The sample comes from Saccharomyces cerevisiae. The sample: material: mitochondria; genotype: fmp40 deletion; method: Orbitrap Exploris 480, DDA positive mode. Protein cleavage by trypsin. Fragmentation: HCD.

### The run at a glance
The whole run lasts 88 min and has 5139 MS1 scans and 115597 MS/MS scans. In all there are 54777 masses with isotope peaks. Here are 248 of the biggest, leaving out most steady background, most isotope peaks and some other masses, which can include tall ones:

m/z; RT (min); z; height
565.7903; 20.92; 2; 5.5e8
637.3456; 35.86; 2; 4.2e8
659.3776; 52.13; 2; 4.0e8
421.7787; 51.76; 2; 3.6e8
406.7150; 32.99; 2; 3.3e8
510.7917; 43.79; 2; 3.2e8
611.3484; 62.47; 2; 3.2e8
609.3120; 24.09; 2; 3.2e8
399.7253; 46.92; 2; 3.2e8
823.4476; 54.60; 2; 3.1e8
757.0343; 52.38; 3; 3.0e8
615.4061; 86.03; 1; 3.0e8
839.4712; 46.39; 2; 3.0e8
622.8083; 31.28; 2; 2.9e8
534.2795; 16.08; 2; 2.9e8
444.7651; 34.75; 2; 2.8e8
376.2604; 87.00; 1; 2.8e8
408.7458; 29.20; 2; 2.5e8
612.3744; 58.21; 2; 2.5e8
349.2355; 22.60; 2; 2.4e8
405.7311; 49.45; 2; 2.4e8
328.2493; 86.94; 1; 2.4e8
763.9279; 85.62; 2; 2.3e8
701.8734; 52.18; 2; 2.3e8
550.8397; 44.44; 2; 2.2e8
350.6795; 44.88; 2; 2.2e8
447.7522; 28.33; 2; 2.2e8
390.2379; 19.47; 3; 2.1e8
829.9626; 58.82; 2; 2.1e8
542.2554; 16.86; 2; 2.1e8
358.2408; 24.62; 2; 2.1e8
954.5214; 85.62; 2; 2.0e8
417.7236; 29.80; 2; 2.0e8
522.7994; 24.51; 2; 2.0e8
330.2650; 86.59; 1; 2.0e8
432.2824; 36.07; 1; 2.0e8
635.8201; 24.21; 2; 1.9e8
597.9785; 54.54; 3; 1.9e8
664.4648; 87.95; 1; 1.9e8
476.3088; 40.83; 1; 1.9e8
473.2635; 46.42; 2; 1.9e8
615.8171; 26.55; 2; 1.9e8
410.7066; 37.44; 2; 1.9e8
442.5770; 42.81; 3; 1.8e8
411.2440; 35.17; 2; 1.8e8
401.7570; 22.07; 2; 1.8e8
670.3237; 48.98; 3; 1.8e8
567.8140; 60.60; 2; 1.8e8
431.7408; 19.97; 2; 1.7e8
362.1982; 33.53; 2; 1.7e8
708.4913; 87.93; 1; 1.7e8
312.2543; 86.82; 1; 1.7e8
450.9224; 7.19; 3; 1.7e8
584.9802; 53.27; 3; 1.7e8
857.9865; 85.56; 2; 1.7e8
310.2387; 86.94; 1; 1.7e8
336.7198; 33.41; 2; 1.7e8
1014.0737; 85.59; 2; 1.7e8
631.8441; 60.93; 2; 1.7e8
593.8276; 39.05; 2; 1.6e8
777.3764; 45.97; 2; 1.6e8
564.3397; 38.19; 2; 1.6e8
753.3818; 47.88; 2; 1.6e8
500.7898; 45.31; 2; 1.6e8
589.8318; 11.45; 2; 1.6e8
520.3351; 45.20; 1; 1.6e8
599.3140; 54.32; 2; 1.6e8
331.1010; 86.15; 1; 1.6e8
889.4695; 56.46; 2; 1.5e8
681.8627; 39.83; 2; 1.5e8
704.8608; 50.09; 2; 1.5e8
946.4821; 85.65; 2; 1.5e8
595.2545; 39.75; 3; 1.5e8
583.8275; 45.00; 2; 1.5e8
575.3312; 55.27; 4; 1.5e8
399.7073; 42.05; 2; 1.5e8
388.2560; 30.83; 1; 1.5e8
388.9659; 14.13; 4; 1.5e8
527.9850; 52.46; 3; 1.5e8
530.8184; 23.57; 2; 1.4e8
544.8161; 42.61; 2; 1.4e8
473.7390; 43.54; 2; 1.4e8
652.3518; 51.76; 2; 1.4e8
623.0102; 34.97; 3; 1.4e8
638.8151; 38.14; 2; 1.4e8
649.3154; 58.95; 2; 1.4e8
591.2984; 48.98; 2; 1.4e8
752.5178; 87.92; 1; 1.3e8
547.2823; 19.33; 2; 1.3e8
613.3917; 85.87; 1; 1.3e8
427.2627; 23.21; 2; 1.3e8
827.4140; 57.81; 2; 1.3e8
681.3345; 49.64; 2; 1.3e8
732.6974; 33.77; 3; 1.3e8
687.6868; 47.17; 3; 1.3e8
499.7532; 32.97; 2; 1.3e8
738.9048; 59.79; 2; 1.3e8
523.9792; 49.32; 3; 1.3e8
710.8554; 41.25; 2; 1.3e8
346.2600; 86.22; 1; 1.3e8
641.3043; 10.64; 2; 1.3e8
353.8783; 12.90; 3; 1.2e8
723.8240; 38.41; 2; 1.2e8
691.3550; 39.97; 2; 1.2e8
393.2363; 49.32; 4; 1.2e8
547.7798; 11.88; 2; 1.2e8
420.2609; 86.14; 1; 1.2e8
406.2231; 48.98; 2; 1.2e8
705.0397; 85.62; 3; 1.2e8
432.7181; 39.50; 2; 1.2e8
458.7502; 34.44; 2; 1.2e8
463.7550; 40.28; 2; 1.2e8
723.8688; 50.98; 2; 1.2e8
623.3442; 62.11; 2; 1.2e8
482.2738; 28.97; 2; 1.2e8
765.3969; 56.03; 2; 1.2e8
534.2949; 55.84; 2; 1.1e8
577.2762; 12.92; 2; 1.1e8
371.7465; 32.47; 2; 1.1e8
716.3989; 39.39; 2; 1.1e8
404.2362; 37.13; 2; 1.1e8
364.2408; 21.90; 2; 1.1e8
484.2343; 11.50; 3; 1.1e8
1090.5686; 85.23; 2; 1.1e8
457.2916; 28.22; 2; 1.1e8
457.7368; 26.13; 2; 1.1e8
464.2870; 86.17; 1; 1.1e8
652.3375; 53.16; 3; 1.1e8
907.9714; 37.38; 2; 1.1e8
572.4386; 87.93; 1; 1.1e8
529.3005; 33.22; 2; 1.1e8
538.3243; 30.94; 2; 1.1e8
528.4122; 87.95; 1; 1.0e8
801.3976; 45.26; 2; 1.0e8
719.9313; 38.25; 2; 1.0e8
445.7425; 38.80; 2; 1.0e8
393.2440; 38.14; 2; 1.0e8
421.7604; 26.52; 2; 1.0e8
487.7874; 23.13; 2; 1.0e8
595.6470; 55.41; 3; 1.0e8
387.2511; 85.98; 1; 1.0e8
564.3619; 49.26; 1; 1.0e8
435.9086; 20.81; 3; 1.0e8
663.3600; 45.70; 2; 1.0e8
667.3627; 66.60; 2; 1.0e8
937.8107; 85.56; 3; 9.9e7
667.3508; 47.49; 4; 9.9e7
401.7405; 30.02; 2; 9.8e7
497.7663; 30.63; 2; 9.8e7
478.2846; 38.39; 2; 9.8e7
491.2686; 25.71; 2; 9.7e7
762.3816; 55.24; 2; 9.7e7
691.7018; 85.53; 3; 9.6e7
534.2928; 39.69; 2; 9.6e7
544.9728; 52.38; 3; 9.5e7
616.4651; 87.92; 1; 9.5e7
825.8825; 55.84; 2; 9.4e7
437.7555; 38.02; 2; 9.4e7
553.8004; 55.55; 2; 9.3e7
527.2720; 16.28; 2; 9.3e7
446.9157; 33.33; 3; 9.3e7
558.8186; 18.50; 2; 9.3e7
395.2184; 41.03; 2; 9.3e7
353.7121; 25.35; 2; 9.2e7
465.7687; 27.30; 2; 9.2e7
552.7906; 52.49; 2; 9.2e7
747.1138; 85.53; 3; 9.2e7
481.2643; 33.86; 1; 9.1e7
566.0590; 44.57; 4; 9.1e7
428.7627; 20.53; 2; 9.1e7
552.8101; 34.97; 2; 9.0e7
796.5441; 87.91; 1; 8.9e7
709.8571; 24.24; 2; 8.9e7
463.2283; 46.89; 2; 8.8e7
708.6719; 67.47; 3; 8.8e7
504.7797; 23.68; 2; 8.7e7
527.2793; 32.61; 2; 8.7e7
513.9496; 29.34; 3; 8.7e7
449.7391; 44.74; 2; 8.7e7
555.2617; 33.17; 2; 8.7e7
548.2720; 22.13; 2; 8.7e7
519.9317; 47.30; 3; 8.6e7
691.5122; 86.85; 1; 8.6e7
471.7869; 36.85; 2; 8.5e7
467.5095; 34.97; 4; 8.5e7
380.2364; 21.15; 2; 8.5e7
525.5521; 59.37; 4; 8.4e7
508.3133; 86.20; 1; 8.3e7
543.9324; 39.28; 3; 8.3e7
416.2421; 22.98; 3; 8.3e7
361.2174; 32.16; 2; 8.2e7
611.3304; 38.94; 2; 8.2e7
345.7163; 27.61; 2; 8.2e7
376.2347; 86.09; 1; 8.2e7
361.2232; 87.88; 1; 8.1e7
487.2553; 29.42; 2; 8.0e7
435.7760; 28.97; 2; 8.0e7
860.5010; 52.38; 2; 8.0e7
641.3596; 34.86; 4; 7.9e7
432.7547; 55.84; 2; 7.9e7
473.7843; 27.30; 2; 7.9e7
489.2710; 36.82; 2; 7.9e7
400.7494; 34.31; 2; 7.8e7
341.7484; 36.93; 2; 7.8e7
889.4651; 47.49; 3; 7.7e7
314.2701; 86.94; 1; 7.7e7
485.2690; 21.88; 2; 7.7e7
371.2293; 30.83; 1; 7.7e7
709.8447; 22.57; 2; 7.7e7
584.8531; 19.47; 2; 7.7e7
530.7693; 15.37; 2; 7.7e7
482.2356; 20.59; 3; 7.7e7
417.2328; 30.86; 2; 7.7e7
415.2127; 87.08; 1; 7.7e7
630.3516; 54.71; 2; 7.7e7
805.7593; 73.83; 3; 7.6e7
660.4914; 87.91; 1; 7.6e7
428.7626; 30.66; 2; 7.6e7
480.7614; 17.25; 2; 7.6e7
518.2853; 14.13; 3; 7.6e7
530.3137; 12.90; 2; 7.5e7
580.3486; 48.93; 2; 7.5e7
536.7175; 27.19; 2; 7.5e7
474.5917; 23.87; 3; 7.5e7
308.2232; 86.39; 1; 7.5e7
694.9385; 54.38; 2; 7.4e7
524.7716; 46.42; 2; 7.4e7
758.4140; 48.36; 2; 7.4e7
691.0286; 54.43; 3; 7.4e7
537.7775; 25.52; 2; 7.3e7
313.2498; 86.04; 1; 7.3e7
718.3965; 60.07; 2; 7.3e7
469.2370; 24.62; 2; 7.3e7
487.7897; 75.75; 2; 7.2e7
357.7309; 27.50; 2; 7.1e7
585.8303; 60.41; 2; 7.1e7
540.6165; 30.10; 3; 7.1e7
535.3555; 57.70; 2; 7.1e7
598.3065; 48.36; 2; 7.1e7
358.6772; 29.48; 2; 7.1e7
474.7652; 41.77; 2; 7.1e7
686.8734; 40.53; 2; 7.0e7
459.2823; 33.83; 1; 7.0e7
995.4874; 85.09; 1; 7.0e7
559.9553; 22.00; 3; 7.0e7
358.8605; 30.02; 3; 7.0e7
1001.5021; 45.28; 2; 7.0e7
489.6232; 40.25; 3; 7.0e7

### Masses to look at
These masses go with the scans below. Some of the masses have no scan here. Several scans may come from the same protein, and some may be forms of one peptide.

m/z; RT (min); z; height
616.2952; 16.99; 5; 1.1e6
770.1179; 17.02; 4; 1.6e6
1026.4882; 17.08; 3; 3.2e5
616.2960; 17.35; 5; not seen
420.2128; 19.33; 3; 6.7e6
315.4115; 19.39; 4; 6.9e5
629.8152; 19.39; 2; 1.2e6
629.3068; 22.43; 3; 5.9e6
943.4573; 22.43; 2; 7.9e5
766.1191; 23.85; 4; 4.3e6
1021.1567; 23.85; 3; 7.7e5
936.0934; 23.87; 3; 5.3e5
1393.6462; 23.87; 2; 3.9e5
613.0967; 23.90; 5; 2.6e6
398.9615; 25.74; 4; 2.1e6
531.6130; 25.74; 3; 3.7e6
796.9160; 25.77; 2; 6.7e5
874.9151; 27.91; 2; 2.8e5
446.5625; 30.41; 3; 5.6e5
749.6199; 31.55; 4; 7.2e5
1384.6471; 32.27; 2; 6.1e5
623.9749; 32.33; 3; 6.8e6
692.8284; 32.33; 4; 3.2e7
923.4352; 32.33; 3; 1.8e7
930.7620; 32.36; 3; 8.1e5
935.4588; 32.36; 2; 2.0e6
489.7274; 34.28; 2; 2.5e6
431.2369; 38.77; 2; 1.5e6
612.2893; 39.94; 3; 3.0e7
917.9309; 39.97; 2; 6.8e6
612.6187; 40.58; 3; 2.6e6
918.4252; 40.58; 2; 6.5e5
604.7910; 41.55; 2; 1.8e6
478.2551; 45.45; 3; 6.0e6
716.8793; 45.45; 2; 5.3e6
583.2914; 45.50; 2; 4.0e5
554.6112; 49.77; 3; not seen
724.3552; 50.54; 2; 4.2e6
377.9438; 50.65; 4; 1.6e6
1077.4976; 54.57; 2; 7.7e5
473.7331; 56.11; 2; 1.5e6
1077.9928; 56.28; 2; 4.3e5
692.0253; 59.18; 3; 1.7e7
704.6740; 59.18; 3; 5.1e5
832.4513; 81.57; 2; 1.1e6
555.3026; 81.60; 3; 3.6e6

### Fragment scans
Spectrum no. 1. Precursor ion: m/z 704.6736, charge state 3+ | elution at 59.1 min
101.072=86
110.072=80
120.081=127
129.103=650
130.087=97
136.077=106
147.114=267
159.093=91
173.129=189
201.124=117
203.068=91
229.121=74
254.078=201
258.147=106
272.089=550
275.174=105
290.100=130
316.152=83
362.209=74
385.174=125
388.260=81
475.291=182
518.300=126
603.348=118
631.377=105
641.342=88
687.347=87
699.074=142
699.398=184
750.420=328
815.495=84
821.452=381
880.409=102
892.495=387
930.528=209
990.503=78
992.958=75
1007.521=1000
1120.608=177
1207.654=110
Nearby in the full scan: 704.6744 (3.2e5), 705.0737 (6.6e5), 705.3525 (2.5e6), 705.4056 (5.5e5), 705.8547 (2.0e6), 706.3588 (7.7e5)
Assignment: unassigned

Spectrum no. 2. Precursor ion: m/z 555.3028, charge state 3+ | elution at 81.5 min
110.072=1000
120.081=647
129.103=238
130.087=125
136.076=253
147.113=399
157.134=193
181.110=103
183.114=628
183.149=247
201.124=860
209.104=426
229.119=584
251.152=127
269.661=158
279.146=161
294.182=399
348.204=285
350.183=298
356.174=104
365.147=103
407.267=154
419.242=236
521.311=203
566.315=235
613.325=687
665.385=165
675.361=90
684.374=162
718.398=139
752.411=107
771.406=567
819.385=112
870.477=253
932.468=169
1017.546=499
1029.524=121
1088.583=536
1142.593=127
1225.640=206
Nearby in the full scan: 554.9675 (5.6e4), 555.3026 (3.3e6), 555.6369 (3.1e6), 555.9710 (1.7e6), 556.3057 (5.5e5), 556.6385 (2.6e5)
Assignment: LDPIHAFVSYNLFK
Conf.: 99%
Assignments: 147.113 y1; 294.182 y2; 407.267 y3; 521.311 y4; 684.374 y5; 771.406 y6; 870.477 y7; 1017.546 y8; 1088.583 y9; 1225.640 y10; 613.325 y10 2+; 718.398 y12 2+; 229.119 b2; 129.103 y1-H2O; 130.087 y1-NH3; 201.124 a2; 181.110 internal-HA-CO; 209.104 internal-HA; 251.152 internal-IH; 348.204 internal-PIH; 356.174 internal-HAF; 365.147 internal-SYN; 419.242 internal-PIHA; 566.315 internal-PIHAF; 110.072 immonium H; 120.081 immonium F; 136.076 immonium Y

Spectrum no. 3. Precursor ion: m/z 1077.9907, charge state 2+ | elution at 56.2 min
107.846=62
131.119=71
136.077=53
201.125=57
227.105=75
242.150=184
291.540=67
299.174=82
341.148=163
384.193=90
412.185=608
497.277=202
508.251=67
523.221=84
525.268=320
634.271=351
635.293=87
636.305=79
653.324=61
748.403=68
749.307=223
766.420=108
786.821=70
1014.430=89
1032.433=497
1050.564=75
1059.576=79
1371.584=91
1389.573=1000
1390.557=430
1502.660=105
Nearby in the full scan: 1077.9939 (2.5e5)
Assignment: LQPENAIPMEPWN(deam)GEADDK
Conf.: 90%
Assignments: 634.271 y6; 749.307 y7; 1032.433 y9; 1389.573 y12; 1502.660 y13; 242.150 b2; 653.324 b6; 766.420 b7; 1014.430 y9-H2O; 1371.584 y12-H2O; 636.305 b6-NH3; 748.403 b7-H2O; 227.105 internal-PE; 299.174 internal-NAI; 341.148 internal-PEN; 412.185 internal-PENA; 525.268 internal-PENAI

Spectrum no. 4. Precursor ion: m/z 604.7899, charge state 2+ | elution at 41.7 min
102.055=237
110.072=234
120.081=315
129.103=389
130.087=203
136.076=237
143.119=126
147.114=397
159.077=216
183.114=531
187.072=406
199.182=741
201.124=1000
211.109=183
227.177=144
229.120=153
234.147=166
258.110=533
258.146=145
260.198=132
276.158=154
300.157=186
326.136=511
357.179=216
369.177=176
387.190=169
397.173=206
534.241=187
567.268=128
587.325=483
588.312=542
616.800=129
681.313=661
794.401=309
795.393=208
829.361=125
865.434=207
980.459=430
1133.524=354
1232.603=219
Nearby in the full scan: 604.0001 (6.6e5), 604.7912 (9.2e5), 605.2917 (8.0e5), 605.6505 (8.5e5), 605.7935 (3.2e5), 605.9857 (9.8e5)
Assignment: EVDALFEEEK
Conf.: 99%
Assignments: 147.114 y1; 276.158 y2; 534.241 y4; 681.313 y5; 794.401 y6; 865.434 y7; 980.459 y8; 229.120 b2; 129.103 y1-H2O; 130.087 y1-NH3; 258.146 y2-H2O; 387.190 y3-H2O; 211.109 b2-H2O; 326.136 b3-H2O; 397.173 b4-H2O; 102.055 a1; 201.124 a2; 159.077 internal-DA-CO; 187.072 internal-DA; 300.157 internal-DAL; 120.081 immonium F

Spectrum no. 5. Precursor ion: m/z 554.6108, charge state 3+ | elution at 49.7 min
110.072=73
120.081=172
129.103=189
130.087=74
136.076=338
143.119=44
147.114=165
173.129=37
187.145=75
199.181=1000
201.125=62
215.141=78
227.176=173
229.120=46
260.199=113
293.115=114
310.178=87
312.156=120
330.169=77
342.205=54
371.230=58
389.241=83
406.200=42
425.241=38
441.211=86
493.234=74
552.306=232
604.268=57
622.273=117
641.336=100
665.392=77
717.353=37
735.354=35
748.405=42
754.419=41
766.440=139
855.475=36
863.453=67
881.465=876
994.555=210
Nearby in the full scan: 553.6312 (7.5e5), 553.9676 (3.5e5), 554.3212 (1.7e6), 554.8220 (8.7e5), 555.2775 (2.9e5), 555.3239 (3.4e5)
Assignment: KDIDN(deam)GYTLSLMYK
Conf.: 80%
Assignments: 147.114 y1; 310.178 y2; 641.336 y5; 754.419 y6; 855.475 y7; 129.103 y1-H2O; 130.087 y1-NH3; 136.076 immonium Y

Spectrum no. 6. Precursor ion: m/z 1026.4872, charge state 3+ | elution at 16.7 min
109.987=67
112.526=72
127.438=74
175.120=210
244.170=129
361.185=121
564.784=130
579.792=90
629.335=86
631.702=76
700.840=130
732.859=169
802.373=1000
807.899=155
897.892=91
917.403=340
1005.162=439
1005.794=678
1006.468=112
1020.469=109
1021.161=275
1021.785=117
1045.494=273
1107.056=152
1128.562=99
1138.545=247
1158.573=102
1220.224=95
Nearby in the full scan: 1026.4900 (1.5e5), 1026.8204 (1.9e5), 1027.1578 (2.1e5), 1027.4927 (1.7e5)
Assignment: HRTPHEIQEANSVDM(ox)SALKDPQTDADR
Conf.: 90%
Assignments: 175.120 y1; 361.185 y3; 802.373 y7; 917.403 y8; 1045.494 y9; 1158.573 y10; 579.792 y10 2+; 629.335 b5; 1128.562 b9; 564.784 b9 2+; 700.840 b12 2+; 1138.545 b20 2+; 1005.162 p-CH4SO 3+

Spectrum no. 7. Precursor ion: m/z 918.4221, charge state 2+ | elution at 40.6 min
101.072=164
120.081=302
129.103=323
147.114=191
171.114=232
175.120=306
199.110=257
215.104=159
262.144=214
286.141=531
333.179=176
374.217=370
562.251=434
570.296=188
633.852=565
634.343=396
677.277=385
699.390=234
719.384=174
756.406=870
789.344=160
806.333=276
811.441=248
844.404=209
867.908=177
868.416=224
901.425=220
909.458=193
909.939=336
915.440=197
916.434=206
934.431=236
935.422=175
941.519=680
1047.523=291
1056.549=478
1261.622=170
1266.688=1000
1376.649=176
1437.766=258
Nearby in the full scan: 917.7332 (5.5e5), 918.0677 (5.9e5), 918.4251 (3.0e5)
Assignment: TPNFDDVLKEN(deam)NDADK
Conf.: 95%
Assignments: 147.114 y1; 262.144 y2; 333.179 y3; 562.251 y5; 677.277 y6; 806.333 y7; 934.431 y8; 1376.649 y12; 867.908 y15 2+; 199.110 b2; 789.344 b7; 129.103 y1-H2O; 171.114 a2; 120.081 immonium F; 868.416 y15 2+ isotope

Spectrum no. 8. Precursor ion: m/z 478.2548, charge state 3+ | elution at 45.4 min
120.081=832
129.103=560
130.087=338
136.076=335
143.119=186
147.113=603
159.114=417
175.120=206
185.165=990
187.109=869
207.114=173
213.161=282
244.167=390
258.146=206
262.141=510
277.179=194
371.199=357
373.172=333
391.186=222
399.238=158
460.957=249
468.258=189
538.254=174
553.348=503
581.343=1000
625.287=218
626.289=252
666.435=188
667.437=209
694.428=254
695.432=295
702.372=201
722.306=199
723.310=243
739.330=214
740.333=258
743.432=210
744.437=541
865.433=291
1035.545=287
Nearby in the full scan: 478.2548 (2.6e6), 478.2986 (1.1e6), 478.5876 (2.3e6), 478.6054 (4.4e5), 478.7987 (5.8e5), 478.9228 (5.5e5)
Assignment: DVRPILNSFEDK
Conf.: 99%
Assignments: 147.113 y1; 262.141 y2; 391.186 y3; 538.254 y4; 625.287 y5; 739.330 y6; 468.258 b4; 581.343 b5; 694.428 b6; 129.103 y1-H2O; 130.087 y1-NH3; 373.172 y3-H2O; 722.306 y6-NH3; 187.109 a2; 553.348 a5; 666.435 a6; 120.081 immonium F

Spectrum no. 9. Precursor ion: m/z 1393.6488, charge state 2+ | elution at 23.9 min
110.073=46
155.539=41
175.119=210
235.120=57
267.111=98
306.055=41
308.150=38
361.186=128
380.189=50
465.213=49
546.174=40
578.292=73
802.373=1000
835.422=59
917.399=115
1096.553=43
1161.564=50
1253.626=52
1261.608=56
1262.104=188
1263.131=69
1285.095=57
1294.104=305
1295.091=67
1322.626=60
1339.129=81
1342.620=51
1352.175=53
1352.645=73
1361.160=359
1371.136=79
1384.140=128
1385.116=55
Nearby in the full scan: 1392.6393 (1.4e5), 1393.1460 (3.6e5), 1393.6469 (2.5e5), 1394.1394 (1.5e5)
Assignment: TPHEIQEANSVDM(ox)SALKDPQTDADR as its M+2 isotope
Conf.: 75%
Could also be: TPHEIQEAN(deam)SVDM(ox)SALKDPQTDADR as its M+1 isotope (10%)
The extra dalton could be deamidation or an isotope peak.
Assignments for the first candidate: 175.119 y1; 361.186 y3; 802.373 y7; 917.399 y8; 465.213 b4; 578.292 b5; 1285.095 y23-NH3 2+; 1384.140 p-NH3 2+; 235.120 internal-PH; 267.111 internal-HE; 110.073 immonium H

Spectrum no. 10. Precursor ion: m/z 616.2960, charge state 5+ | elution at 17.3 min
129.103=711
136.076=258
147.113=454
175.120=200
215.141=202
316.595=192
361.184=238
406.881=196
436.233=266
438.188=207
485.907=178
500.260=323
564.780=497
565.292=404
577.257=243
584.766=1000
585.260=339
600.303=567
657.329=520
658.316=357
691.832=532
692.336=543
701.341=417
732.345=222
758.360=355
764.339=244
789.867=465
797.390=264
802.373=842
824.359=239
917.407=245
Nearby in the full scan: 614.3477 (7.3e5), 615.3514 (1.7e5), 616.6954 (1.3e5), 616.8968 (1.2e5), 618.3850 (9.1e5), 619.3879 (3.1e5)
The same neutral mass as scan 6, at another charge. Recurring here: scan 6's b9 2+, y1, y3, y7 and y8.
Assignment: HRTPHEIQEANSVDM(ox)SALKDPQTDADR
Conf.: 99%
Assignments: 175.120 y1; 361.184 y3; 577.257 y5; 802.373 y7; 917.407 y8; 732.345 y13 2+; 789.867 y14 2+; 758.360 b6; 436.233 b7 2+; 500.260 b8 2+; 564.780 b9 2+; 600.303 b10 2+; 657.329 b11 2+; 691.832 b12-H2O 2+; 692.336 b12-NH3 2+

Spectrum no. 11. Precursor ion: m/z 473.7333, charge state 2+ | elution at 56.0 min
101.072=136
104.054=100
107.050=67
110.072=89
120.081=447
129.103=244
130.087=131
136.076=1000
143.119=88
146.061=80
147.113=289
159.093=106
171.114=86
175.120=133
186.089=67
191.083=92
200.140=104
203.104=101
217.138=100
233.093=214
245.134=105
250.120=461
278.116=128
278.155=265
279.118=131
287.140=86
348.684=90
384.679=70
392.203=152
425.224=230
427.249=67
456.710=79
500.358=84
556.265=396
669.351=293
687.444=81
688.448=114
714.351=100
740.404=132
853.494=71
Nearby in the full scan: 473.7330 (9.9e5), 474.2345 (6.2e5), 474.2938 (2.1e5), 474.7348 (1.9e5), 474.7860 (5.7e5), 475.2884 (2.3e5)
Assignment: NYLMFMK
Conf.: 99%
Assignments: 147.113 y1; 278.155 y2; 425.224 y3; 556.265 y4; 669.351 y5; 278.116 b2; 129.103 y1-H2O; 130.087 y1-NH3; 250.120 a2; 217.138 internal-LM-CO; 245.134 internal-LM; 279.118 internal-MF; 392.203 internal-LMF; 104.054 immonium M; 120.081 immonium F; 136.076 immonium Y

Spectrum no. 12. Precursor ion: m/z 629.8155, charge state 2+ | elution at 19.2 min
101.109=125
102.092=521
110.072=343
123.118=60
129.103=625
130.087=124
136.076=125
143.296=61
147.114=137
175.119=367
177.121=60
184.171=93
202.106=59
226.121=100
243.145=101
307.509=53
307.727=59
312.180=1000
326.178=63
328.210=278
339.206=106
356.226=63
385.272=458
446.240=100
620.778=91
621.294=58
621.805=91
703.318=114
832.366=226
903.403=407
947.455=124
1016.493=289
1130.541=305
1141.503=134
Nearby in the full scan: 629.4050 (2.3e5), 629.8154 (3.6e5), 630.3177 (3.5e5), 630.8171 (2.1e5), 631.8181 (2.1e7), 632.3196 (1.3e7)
Assignment: KNLAEEFDHR
Conf.: 99%
Assignments: 175.119 y1; 312.180 y2; 703.318 y5; 832.366 y6; 903.403 y7; 1016.493 y8; 1130.541 y9; 243.145 b2; 356.226 b3; 947.455 b8; 226.121 b2-NH3; 339.206 b3-NH3; 101.109 a1; 621.294 p-NH3 2+; 110.072 immonium H

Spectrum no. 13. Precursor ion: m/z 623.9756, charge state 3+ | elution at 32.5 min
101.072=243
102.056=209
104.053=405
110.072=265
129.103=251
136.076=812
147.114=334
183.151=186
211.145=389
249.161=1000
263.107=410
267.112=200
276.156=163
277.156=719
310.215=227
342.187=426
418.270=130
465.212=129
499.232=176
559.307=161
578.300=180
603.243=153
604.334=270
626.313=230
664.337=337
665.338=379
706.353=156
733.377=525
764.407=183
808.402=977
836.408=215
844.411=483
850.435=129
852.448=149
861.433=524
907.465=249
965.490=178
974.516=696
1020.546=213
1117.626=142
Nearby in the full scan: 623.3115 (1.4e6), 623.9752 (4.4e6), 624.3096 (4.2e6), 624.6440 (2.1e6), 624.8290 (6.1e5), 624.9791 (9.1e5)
Assignment: TPHEIQEANSVDMSALK
Conf.: 99%
Assignments: 147.114 y1; 418.270 y4; 664.337 y6; 850.435 y8; 836.408 y15 2+; 465.212 b4; 578.300 b5; 706.353 b6; 129.103 y1-H2O; 101.072 immonium Q; 102.056 immonium E; 104.053 immonium M; 110.072 immonium H

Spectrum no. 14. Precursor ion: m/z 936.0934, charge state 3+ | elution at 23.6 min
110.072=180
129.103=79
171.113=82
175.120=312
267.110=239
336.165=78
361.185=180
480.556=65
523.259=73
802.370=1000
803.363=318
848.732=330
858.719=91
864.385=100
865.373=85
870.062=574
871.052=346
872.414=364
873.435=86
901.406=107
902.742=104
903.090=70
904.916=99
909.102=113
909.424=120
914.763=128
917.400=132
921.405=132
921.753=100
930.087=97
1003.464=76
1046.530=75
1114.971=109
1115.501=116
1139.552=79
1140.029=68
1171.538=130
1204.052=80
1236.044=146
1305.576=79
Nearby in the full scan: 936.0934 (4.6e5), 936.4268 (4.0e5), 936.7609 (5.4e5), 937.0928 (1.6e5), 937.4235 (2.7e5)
Assignment: TPHEIQEANSVDM(ox)SALKDPQTDADR and a sodium ion in place of a proton (+21.982 Da), position not fixed by the fragments
Conf.: 40%
Assignments: 175.120 y1; 361.185 y3; 802.370 y7; 917.400 y8; 523.259 y9 2+; 1114.971 y20 2+; 1171.538 y21 2+; 1236.044 y22 2+; 870.062 y23 3+; 336.165 b3; 1115.501 b20 2+; 1204.052 y22-CH4SO 2+; 171.113 a2; 914.763 p-CH4SO 3+; 930.087 p-H2O 3+; 110.072 immonium H

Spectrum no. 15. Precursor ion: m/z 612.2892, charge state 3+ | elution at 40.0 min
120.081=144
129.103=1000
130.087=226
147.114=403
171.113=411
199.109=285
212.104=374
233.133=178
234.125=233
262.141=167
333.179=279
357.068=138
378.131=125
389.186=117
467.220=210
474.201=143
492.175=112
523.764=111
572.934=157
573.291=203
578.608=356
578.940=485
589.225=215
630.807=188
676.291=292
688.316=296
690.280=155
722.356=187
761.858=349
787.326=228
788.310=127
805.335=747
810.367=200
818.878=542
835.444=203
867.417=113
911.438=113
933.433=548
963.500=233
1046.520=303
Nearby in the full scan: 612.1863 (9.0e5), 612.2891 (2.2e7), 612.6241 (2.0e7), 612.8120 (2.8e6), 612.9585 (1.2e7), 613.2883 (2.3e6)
Against scan 7, the neutral mass is about 0.98 Da lighter. Recurring here: that scan's b2, y1, y2 and y3. Shifted by that mass, divided by the ion's charge: that scan's y6 to 676.291, y7 to 805.335, y8 to 933.433, y15 2+ to 867.417.
Assignment: TPNFDDVLKENNDADK
Conf.: 99%
Assignments: 147.114 y1; 262.141 y2; 333.179 y3; 676.291 y6; 805.335 y7; 933.433 y8; 467.220 y8 2+; 1046.520 y9; 523.764 y9 2+; 573.291 y10 2+; 630.807 y11 2+; 688.316 y12 2+; 761.858 y13 2+; 818.878 y14 2+; 867.417 y15 2+; 578.608 y15 3+; 199.109 b2; 690.280 b6; 129.103 y1-H2O; 130.087 y1-NH3; 787.326 y7-H2O; 788.310 y7-NH3; 810.367 y14-NH3 2+; 171.113 a2; 212.104 internal-PN; 378.131 internal-FDD; 474.201 internal-PNFD; 492.175 internal-NFDD; 589.225 internal-PNFDD; 120.081 immonium F; 578.940 y15 3+ isotope

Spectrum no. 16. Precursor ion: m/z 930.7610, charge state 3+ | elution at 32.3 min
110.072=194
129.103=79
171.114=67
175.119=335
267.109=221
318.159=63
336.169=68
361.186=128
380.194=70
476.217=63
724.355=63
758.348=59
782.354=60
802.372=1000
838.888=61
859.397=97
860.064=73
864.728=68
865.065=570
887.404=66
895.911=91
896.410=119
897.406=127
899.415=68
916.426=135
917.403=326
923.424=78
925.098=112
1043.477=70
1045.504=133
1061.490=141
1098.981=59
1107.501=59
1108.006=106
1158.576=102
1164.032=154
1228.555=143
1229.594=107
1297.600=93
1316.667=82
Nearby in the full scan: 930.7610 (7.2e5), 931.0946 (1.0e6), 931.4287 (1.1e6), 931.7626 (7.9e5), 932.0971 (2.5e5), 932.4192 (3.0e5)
Against scan 6, the neutral mass is about 287.18 Da lighter. Shared peaks include scan 6's y1, y3, y7, y8, y9 and y10.
Assignment: TPHEIQEANSVDMSALKDPQTDADR plus a sodium ion in place of a proton (+21.982 Da), site not determined
Conf.: 90%
Assignments: 175.119 y1; 361.186 y3; 476.217 y4; 802.372 y7; 917.403 y8; 1045.504 y9; 1158.576 y10; 1229.594 y11; 1316.667 y12; 724.355 y13 2+; 864.728 y23 3+; 336.169 b3; 1228.555 b11; 1043.477 b19 2+; 1107.501 b20 2+; 923.424 y17-NH3 2+; 318.159 b3-H2O; 1098.981 b20-NH3 2+; 171.114 a2; 925.098 p-NH3 3+; 267.109 internal-HE; 380.194 internal-HEI; 110.072 immonium H; 1108.006 b20 2+ isotope

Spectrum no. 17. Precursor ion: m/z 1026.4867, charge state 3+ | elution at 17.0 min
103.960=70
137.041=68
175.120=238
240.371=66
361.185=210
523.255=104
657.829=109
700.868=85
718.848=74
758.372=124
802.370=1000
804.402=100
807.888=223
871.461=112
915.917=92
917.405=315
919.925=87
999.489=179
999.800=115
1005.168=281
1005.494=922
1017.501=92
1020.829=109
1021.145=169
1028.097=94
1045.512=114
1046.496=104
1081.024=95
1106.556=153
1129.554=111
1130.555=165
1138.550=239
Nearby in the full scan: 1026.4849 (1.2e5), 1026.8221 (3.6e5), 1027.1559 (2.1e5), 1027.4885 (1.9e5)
The same precursor as scan 6 and at about the same time. The peaks in common include scan 6's b20 2+, y1, y3, y7, y8 and y9.
Assignment: HRTPHEIQEANSVDM(ox)SALKDPQTDADR
Conf.: 90%
Assignments: 175.120 y1; 361.185 y3; 802.370 y7; 917.405 y8; 1045.512 y9; 523.255 y9 2+; 758.372 b6; 871.461 b7; 807.888 b14 2+; 1081.024 b19 2+; 1138.550 b20 2+; 915.917 b16-H2O 2+; 1129.554 b20-H2O 2+; 1020.829 p-NH3 3+

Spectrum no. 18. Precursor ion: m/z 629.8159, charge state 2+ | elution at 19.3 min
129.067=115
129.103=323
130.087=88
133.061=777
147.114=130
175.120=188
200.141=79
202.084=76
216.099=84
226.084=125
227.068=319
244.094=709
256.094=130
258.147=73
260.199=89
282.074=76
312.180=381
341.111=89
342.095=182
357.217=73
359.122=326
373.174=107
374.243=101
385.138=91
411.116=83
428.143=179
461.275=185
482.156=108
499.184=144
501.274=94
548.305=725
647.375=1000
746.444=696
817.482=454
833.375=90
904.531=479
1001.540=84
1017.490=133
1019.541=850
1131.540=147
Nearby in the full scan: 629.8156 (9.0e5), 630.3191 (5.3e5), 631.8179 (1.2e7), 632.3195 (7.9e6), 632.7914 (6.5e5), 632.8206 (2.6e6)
Assignment: KNLAEEFDHR
Conf.: 60%
Assignments: 175.120 y1; 312.180 y2

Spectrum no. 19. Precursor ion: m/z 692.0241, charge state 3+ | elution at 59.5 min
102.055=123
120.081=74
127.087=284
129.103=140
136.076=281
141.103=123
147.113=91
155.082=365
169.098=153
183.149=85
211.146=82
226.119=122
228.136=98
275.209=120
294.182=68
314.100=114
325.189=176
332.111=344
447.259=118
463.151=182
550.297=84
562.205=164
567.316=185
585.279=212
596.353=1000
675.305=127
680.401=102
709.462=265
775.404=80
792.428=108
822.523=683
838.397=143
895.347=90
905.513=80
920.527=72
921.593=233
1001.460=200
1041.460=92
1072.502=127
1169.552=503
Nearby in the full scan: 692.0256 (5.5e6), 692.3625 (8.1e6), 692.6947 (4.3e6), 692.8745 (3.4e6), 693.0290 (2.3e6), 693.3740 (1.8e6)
Assignment: none found
Several fragments fit a peptide of similar m/z: DTDMVLIPAGVPR (2+), giving 332.111 b3; 463.151 b4; 596.353 y6; 675.305 b6; 822.523 y8; 921.593 y9

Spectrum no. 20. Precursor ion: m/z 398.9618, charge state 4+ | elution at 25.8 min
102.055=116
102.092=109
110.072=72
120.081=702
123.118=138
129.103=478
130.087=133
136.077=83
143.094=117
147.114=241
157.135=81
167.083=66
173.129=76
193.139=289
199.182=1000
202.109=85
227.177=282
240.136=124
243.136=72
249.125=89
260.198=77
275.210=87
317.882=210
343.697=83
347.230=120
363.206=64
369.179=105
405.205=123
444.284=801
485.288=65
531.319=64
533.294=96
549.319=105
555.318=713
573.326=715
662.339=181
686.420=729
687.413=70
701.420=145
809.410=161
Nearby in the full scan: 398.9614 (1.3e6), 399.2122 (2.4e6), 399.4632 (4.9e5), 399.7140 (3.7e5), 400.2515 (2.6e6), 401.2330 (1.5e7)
Assignment: QKEVDALFEEEKK
Conf.: 99%
Assignments: 147.114 y1; 275.210 y2; 533.294 y4; 662.339 y5; 809.410 y6; 405.205 y6 2+; 243.136 b4 2+; 129.103 y1-H2O; 130.087 y1-NH3; 240.136 b2-NH3; 369.179 b3-NH3; 102.055 immonium E; 120.081 immonium F

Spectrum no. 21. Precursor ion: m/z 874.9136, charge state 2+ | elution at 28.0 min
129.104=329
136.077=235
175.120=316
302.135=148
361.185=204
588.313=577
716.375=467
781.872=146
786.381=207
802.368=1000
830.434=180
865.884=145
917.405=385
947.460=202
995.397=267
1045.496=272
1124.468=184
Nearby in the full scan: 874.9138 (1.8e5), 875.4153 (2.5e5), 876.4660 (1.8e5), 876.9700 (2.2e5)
Against scan 16, this peptide measures about 1041.45 Da lighter. Shared peaks include scan 16's y1, y3, y7, y8 and y9.
Assignment: SVDMSALKDPQTDADR
Conf.: 90%
Assignments: 175.120 y1; 361.185 y3; 802.368 y7; 917.405 y8; 1045.496 y9; 781.872 y14 2+; 302.135 b3; 947.460 b9

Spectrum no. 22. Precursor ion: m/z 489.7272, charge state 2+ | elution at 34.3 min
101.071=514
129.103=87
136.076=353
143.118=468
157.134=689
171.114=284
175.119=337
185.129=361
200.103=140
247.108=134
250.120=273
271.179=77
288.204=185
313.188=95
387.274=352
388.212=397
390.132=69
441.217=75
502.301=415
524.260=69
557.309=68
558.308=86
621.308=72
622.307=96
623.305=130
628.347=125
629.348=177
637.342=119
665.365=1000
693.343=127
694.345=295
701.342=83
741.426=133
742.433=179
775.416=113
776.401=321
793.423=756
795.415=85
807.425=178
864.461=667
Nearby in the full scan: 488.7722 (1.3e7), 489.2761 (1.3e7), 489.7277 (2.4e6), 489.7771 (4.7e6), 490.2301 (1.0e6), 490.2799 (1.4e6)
Assignment: NYLM(ox)FM(ox)K
Conf.: 90%
Assignments: 441.217 y3; 701.342 y5; 129.103 y1-H2O; 637.342 y5-CH4SO; 621.308 b5-CH4SO; 250.120 a2; 136.076 immonium Y

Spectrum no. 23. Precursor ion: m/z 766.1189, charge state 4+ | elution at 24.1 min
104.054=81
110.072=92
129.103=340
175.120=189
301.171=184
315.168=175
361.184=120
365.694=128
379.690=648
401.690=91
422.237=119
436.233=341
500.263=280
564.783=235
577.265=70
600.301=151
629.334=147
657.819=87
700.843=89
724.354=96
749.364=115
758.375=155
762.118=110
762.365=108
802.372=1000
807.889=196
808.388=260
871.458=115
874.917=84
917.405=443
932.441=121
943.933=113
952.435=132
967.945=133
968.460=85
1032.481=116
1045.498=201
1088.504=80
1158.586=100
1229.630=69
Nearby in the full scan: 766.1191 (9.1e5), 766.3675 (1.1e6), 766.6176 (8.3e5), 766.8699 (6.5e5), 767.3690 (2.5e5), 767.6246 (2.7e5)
Relative to scan 17, this peptide measures about 15.99 Da lighter. Shared peaks include that scan's b6, b7, b14 2+, y1, y3, y7, y8 and y9.
Assignment: HRTPHEIQEANSVDMSALKDPQTDADR
Conf.: 99%
Assignments: 175.120 y1; 361.184 y3; 577.265 y5; 802.372 y7; 401.690 y7 2+; 917.405 y8; 1045.498 y9; 1158.586 y10; 1229.630 y11; 724.354 y13 2+; 874.917 y16 2+; 629.334 b5; 315.168 b5 2+; 758.375 b6; 379.690 b6 2+; 871.458 b7; 436.233 b7 2+; 500.263 b8 2+; 564.783 b9 2+; 600.301 b10 2+; 700.843 b12 2+; 807.889 b14 2+; 952.435 b17 2+; 943.933 b17-NH3 2+; 104.054 immonium M; 110.072 immonium H; 808.388 b14 2+ isotope

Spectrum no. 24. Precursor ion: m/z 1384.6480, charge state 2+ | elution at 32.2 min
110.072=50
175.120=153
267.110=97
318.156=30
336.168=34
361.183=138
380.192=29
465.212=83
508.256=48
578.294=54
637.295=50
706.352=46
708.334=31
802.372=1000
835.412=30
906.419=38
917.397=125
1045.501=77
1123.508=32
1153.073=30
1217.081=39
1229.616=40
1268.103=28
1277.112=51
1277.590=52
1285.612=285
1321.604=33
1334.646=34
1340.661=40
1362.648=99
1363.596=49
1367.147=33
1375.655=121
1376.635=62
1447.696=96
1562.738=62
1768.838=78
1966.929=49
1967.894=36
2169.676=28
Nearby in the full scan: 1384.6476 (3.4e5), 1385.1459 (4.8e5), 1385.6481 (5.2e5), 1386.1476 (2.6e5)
Relative to scan 16, the neutral mass is about 21.98 Da lighter. Recurring here: that scan's b3, y1, y3, y7, y8, y9 and y11.
Assignment: TPHEIQEANSVDMSALKDPQTDADR
Conf.: 99%
Assignments: 175.120 y1; 361.183 y3; 802.372 y7; 917.397 y8; 1045.501 y9; 1229.616 y11; 1447.696 y13; 1562.738 y14; 1217.081 y22 2+; 1285.612 y23 2+; 336.168 b3; 465.212 b4; 578.294 b5; 706.352 b6; 906.419 b8; 1321.604 b12; 1966.929 b18; 318.156 b3-H2O; 1375.655 p-H2O 2+; 267.110 internal-HE; 380.192 internal-HEI; 508.256 internal-HEIQ; 110.072 immonium H

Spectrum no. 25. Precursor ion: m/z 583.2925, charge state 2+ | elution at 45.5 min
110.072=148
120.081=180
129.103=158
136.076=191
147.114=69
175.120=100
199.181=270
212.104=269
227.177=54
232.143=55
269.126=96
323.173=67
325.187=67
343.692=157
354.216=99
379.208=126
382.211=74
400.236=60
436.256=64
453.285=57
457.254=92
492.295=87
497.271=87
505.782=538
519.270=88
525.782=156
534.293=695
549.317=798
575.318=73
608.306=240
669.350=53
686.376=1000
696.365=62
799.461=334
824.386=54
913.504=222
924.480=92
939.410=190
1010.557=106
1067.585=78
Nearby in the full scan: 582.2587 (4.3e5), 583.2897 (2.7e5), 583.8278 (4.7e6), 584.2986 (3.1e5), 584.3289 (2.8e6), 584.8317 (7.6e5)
Assignment: IIDTDPNSYK
Conf.: 80%
Assignments: 147.114 y1; 608.306 y5; 824.386 y7; 939.410 y8; 227.177 b2; 129.103 y1-H2O; 199.181 a2; 136.076 immonium Y

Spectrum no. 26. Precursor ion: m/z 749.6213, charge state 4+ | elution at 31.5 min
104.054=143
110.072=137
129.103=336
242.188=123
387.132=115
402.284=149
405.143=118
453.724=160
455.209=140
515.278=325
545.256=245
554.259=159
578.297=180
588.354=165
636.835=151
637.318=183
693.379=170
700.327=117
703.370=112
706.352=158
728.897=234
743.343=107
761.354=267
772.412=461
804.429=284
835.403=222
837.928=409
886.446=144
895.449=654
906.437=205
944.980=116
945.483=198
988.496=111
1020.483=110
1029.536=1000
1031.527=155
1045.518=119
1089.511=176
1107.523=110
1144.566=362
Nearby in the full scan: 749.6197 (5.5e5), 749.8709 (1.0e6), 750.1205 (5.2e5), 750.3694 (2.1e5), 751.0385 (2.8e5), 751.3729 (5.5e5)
Compared with scan 24, this peptide measures about 227.17 Da heavier. The peaks in common include scan 24's b5, b6 and b8. Shifted by that mass: scan 24's y1 to 402.284 (y3 here), y3 to 588.354 (y5 here), y7 to 1029.536 (y9 here), y8 to 1144.566 (y10 here).
Assignment: TPHEIQEANSVDMSALKDPQTDADRVK
Conf.: 99%
Assignments: 402.284 y3; 588.354 y5; 703.370 y6; 804.429 y7; 1029.536 y9; 515.278 y9 2+; 1144.566 y10; 636.835 y11 2+; 693.379 y12 2+; 728.897 y13 2+; 772.412 y14 2+; 837.928 y15 2+; 895.449 y16 2+; 944.980 y17 2+; 988.496 y18 2+; 1045.518 y19 2+; 578.297 b5; 706.352 b6; 835.403 b7; 906.437 b8; 453.724 b8 2+; 1020.483 b9; 1107.523 b10; 554.259 b10 2+; 129.103 y1-H2O; 886.446 y16-H2O 2+; 1089.511 b10-H2O; 545.256 b10-H2O 2+; 242.188 internal-LK; 405.143 internal-DMSA; 104.054 immonium M; 110.072 immonium H; 945.483 y17 2+ isotope

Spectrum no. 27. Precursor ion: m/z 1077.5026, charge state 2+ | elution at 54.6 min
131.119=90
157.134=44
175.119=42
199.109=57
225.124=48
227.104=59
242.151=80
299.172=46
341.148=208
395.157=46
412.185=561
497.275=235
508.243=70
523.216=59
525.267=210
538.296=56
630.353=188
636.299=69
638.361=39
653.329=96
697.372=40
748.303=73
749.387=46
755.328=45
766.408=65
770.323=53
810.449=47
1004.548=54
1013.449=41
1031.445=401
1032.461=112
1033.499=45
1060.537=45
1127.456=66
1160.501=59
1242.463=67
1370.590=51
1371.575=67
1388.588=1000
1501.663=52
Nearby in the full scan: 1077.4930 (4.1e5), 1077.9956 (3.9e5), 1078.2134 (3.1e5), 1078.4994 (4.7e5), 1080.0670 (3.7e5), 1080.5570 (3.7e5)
Against scan 3, this peptide measures about 0.98 Da lighter. Recurring here: scan 3's b2, b6 and b7. Shifted by that mass: that scan's y9 to 1031.445, y12 to 1388.588, y13 to 1501.663.
Assignment: LQPENAIPMEPWNGEADDK
Conf.: 90%
Assignments: 748.303 y7; 1031.445 y9; 1160.501 y10; 1388.588 y12; 1501.663 y13; 242.151 b2; 653.329 b6; 766.408 b7; 1013.449 y9-H2O; 1370.590 y12-H2O; 1371.575 y12-NH3; 225.124 b2-NH3; 636.299 b6-NH3; 749.387 b7-NH3; 199.109 internal-PE-CO; 227.104 internal-PE; 299.172 internal-NAI; 341.148 internal-PEN; 412.185 internal-PENA; 525.267 internal-PENAI

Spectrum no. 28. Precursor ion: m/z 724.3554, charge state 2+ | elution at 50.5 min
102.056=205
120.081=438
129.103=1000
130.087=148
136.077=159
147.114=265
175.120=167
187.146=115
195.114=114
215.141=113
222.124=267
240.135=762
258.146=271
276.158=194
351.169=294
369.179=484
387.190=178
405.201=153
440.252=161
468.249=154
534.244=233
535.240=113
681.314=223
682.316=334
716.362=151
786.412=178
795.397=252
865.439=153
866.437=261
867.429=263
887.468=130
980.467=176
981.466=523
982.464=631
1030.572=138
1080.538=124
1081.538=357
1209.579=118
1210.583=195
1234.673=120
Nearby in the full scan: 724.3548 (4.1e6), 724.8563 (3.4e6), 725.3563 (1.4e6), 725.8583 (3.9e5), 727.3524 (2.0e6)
Relative to scan 4, the neutral mass is about 239.13 Da heavier. Shared peaks include scan 4's y1, y2, y4, y5, y7 and y8. Moved by the same mass: scan 4's b2 to 468.249 (b4 here).
Assignment: (pyro)-QKEVDALFEEEK
Conf.: 99%
Assignments: 147.114 y1; 276.158 y2; 405.201 y3; 534.244 y4; 681.314 y5; 865.439 y7; 980.467 y8; 240.135 b2; 369.179 b3; 468.249 b4; 129.103 y1-H2O; 130.087 y1-NH3; 258.146 y2-H2O; 387.190 y3-H2O; 222.124 b2-H2O; 351.169 b3-H2O; 440.252 a4; 102.056 immonium E; 120.081 immonium F

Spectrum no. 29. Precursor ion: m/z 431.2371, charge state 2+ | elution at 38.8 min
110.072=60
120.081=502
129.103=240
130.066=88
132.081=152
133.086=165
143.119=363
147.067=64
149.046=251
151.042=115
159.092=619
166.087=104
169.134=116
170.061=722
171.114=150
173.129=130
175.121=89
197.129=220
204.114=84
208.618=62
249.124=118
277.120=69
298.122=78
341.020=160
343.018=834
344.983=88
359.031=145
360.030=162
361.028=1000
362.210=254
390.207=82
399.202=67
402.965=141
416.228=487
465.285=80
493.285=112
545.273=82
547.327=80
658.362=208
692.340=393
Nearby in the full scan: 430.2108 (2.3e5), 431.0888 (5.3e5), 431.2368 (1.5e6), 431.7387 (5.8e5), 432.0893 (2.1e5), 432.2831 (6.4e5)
Assignment: WQGKPVF
Conf.: 35%
Assignments: 166.087 y1; 362.210 y3; 547.327 y5; 658.362 y6-NH3; 298.122 b2-NH3; 120.081 immonium F; 159.092 immonium W

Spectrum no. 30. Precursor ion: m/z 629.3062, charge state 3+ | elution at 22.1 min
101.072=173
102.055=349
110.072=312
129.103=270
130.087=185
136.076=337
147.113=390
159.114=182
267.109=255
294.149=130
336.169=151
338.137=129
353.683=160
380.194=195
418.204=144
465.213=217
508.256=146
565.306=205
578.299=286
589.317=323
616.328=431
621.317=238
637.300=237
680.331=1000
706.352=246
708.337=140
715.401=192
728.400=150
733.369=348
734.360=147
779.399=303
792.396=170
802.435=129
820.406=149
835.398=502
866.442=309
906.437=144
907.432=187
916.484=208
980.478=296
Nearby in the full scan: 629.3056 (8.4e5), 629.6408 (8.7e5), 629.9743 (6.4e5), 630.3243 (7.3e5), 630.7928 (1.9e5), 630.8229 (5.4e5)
Relative to scan 13, the neutral mass is about 15.99 Da heavier. Shared peaks include scan 13's b4, b5, b6 and y1. Shifted by that mass: scan 13's y6 to 680.331, y8 to 866.442.
Assignment: TPHEIQEANSVDM(ox)SALK
Conf.: 99%
Assignments: 147.113 y1; 565.306 y5; 680.331 y6; 779.399 y7; 866.442 y8; 980.478 y9; 336.169 b3; 465.213 b4; 578.299 b5; 706.352 b6; 353.683 b6 2+; 835.398 b7; 418.204 b7 2+; 906.437 b8; 129.103 y1-H2O; 130.087 y1-NH3; 715.401 y7-CH4SO; 802.435 y8-CH4SO; 916.484 y9-CH4SO; 267.109 internal-HE; 380.194 internal-HEI; 508.256 internal-HEIQ; 101.072 immonium Q; 102.055 immonium E; 110.072 immonium H

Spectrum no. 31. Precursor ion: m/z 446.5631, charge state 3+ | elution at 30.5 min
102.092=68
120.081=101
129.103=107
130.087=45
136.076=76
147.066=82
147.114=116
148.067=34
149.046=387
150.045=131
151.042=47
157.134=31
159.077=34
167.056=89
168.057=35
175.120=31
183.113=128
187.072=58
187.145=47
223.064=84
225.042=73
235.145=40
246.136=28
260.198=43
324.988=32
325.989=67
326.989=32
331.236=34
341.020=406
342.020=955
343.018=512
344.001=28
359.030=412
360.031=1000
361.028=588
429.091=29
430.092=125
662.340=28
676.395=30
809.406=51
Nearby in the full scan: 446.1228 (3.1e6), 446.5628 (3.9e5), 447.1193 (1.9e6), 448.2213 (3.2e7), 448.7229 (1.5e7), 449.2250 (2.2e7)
Assignment: EVDALFEEEKK as its M+1 isotope
Conf.: 50%
Assignments: 147.114 y1; 662.340 y5; 809.406 y6; 129.103 y1-H2O; 130.087 y1-NH3; 120.081 immonium F

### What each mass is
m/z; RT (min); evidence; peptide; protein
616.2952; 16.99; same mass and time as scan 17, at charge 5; HRTPHEIQEANSVDM(ox)SALKDPQTDADR; RIP1
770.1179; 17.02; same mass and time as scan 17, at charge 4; HRTPHEIQEANSVDM(ox)SALKDPQTDADR; RIP1
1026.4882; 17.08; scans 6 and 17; HRTPHEIQEANSVDM(ox)SALKDPQTDADR; RIP1
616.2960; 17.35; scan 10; HRTPHEIQEANSVDM(ox)SALKDPQTDADR; RIP1
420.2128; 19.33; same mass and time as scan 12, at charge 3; KNLAEEFDHR; TIM50
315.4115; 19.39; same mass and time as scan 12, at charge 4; KNLAEEFDHR; TIM50
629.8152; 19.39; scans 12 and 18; KNLAEEFDHR; TIM50
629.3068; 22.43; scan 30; TPHEIQEANSVDM(ox)SALK; RIP1
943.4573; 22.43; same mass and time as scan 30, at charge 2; TPHEIQEANSVDM(ox)SALK; RIP1
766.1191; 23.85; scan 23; HRTPHEIQEANSVDMSALKDPQTDADR; RIP1
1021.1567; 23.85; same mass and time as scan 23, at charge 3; HRTPHEIQEANSVDMSALKDPQTDADR; RIP1
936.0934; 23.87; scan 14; TPHEIQEANSVDM(ox)SALKDPQTDADR plus a sodium ion in place of a proton (+21.982 Da), site not determined (only a guess); RIP1, if the peptide is right
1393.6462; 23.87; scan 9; TPHEIQEANSVDM(ox)SALKDPQTDADR as its M+2 isotope (uncertain); RIP1
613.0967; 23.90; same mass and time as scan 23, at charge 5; HRTPHEIQEANSVDMSALKDPQTDADR; RIP1
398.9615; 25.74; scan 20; QKEVDALFEEEKK; TIM50
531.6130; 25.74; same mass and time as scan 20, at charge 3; QKEVDALFEEEKK; TIM50
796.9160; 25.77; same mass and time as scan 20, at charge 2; QKEVDALFEEEKK; TIM50
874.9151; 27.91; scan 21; SVDMSALKDPQTDADR; RIP1
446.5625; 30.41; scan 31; EVDALFEEEKK as its M+1 isotope (uncertain); TIM50, if the peptide is right
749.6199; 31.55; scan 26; TPHEIQEANSVDMSALKDPQTDADRVK; RIP1
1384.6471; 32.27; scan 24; TPHEIQEANSVDMSALKDPQTDADR; RIP1
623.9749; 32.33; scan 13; TPHEIQEANSVDMSALK; RIP1
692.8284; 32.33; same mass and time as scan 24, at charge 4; TPHEIQEANSVDMSALKDPQTDADR; RIP1
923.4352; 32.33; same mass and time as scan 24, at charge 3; TPHEIQEANSVDMSALKDPQTDADR; RIP1
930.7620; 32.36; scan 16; TPHEIQEANSVDMSALKDPQTDADR with a sodium ion in place of a proton (+21.982 Da) (unlocalised); RIP1
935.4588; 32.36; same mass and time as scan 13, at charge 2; TPHEIQEANSVDMSALK; RIP1
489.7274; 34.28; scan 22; NYLM(ox)FM(ox)K; TIM50
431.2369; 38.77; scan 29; WQGKPVF (only a guess); RIP1, if the peptide is right
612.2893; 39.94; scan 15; TPNFDDVLKENNDADK; RIP1
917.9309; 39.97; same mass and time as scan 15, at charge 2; TPNFDDVLKENNDADK; RIP1
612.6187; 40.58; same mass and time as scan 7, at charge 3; TPNFDDVLKEN(deam)NDADK; RIP1
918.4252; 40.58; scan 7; TPNFDDVLKEN(deam)NDADK; RIP1
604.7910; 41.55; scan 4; EVDALFEEEK; TIM50
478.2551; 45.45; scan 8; DVRPILNSFEDK; TIM50
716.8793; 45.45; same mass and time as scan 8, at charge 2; DVRPILNSFEDK; TIM50
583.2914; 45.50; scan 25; IIDTDPNSYK (uncertain); TIM50, if the peptide is right
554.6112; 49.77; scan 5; KDIDN(deam)GYTLSLMYK (uncertain); TIM50, if the peptide is right
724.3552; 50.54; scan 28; (pyro)-QKEVDALFEEEK; TIM50
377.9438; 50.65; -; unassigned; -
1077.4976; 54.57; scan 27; LQPENAIPMEPWNGEADDK; TIM50
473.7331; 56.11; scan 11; NYLMFMK; TIM50
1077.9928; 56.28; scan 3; LQPENAIPMEPWN(deam)GEADDK; TIM50
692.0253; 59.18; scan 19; unassigned; -
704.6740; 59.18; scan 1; unassigned; -
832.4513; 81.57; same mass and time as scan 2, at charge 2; LDPIHAFVSYNLFK; TIM50
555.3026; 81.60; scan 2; LDPIHAFVSYNLFK; TIM50

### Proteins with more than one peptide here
- Scans 2, 3, 4, 8, 11, 12, 20, 22, 27 and 28: 8 peptides of Mitochondrial import inner membrane translocase subunit TIM50 (TIM50, Q02776). These scans cover residues 252-265, 301-319, 337-358, 405-411 and 456-468 of its 476 residues. Scans 5, 18, 25 and 31 may belong here too.
- Scans 6, 7, 9, 10, 13, 15, 16, 17, 21, 23, 24, 26 and 30: 6 peptides of Cytochrome b-c1 complex subunit Rieske, mitochondrial (RIP1, P08067). These scans cover residues 36-51 and 120-148 of its 215 residues. Scans 14 and 29 may belong here too.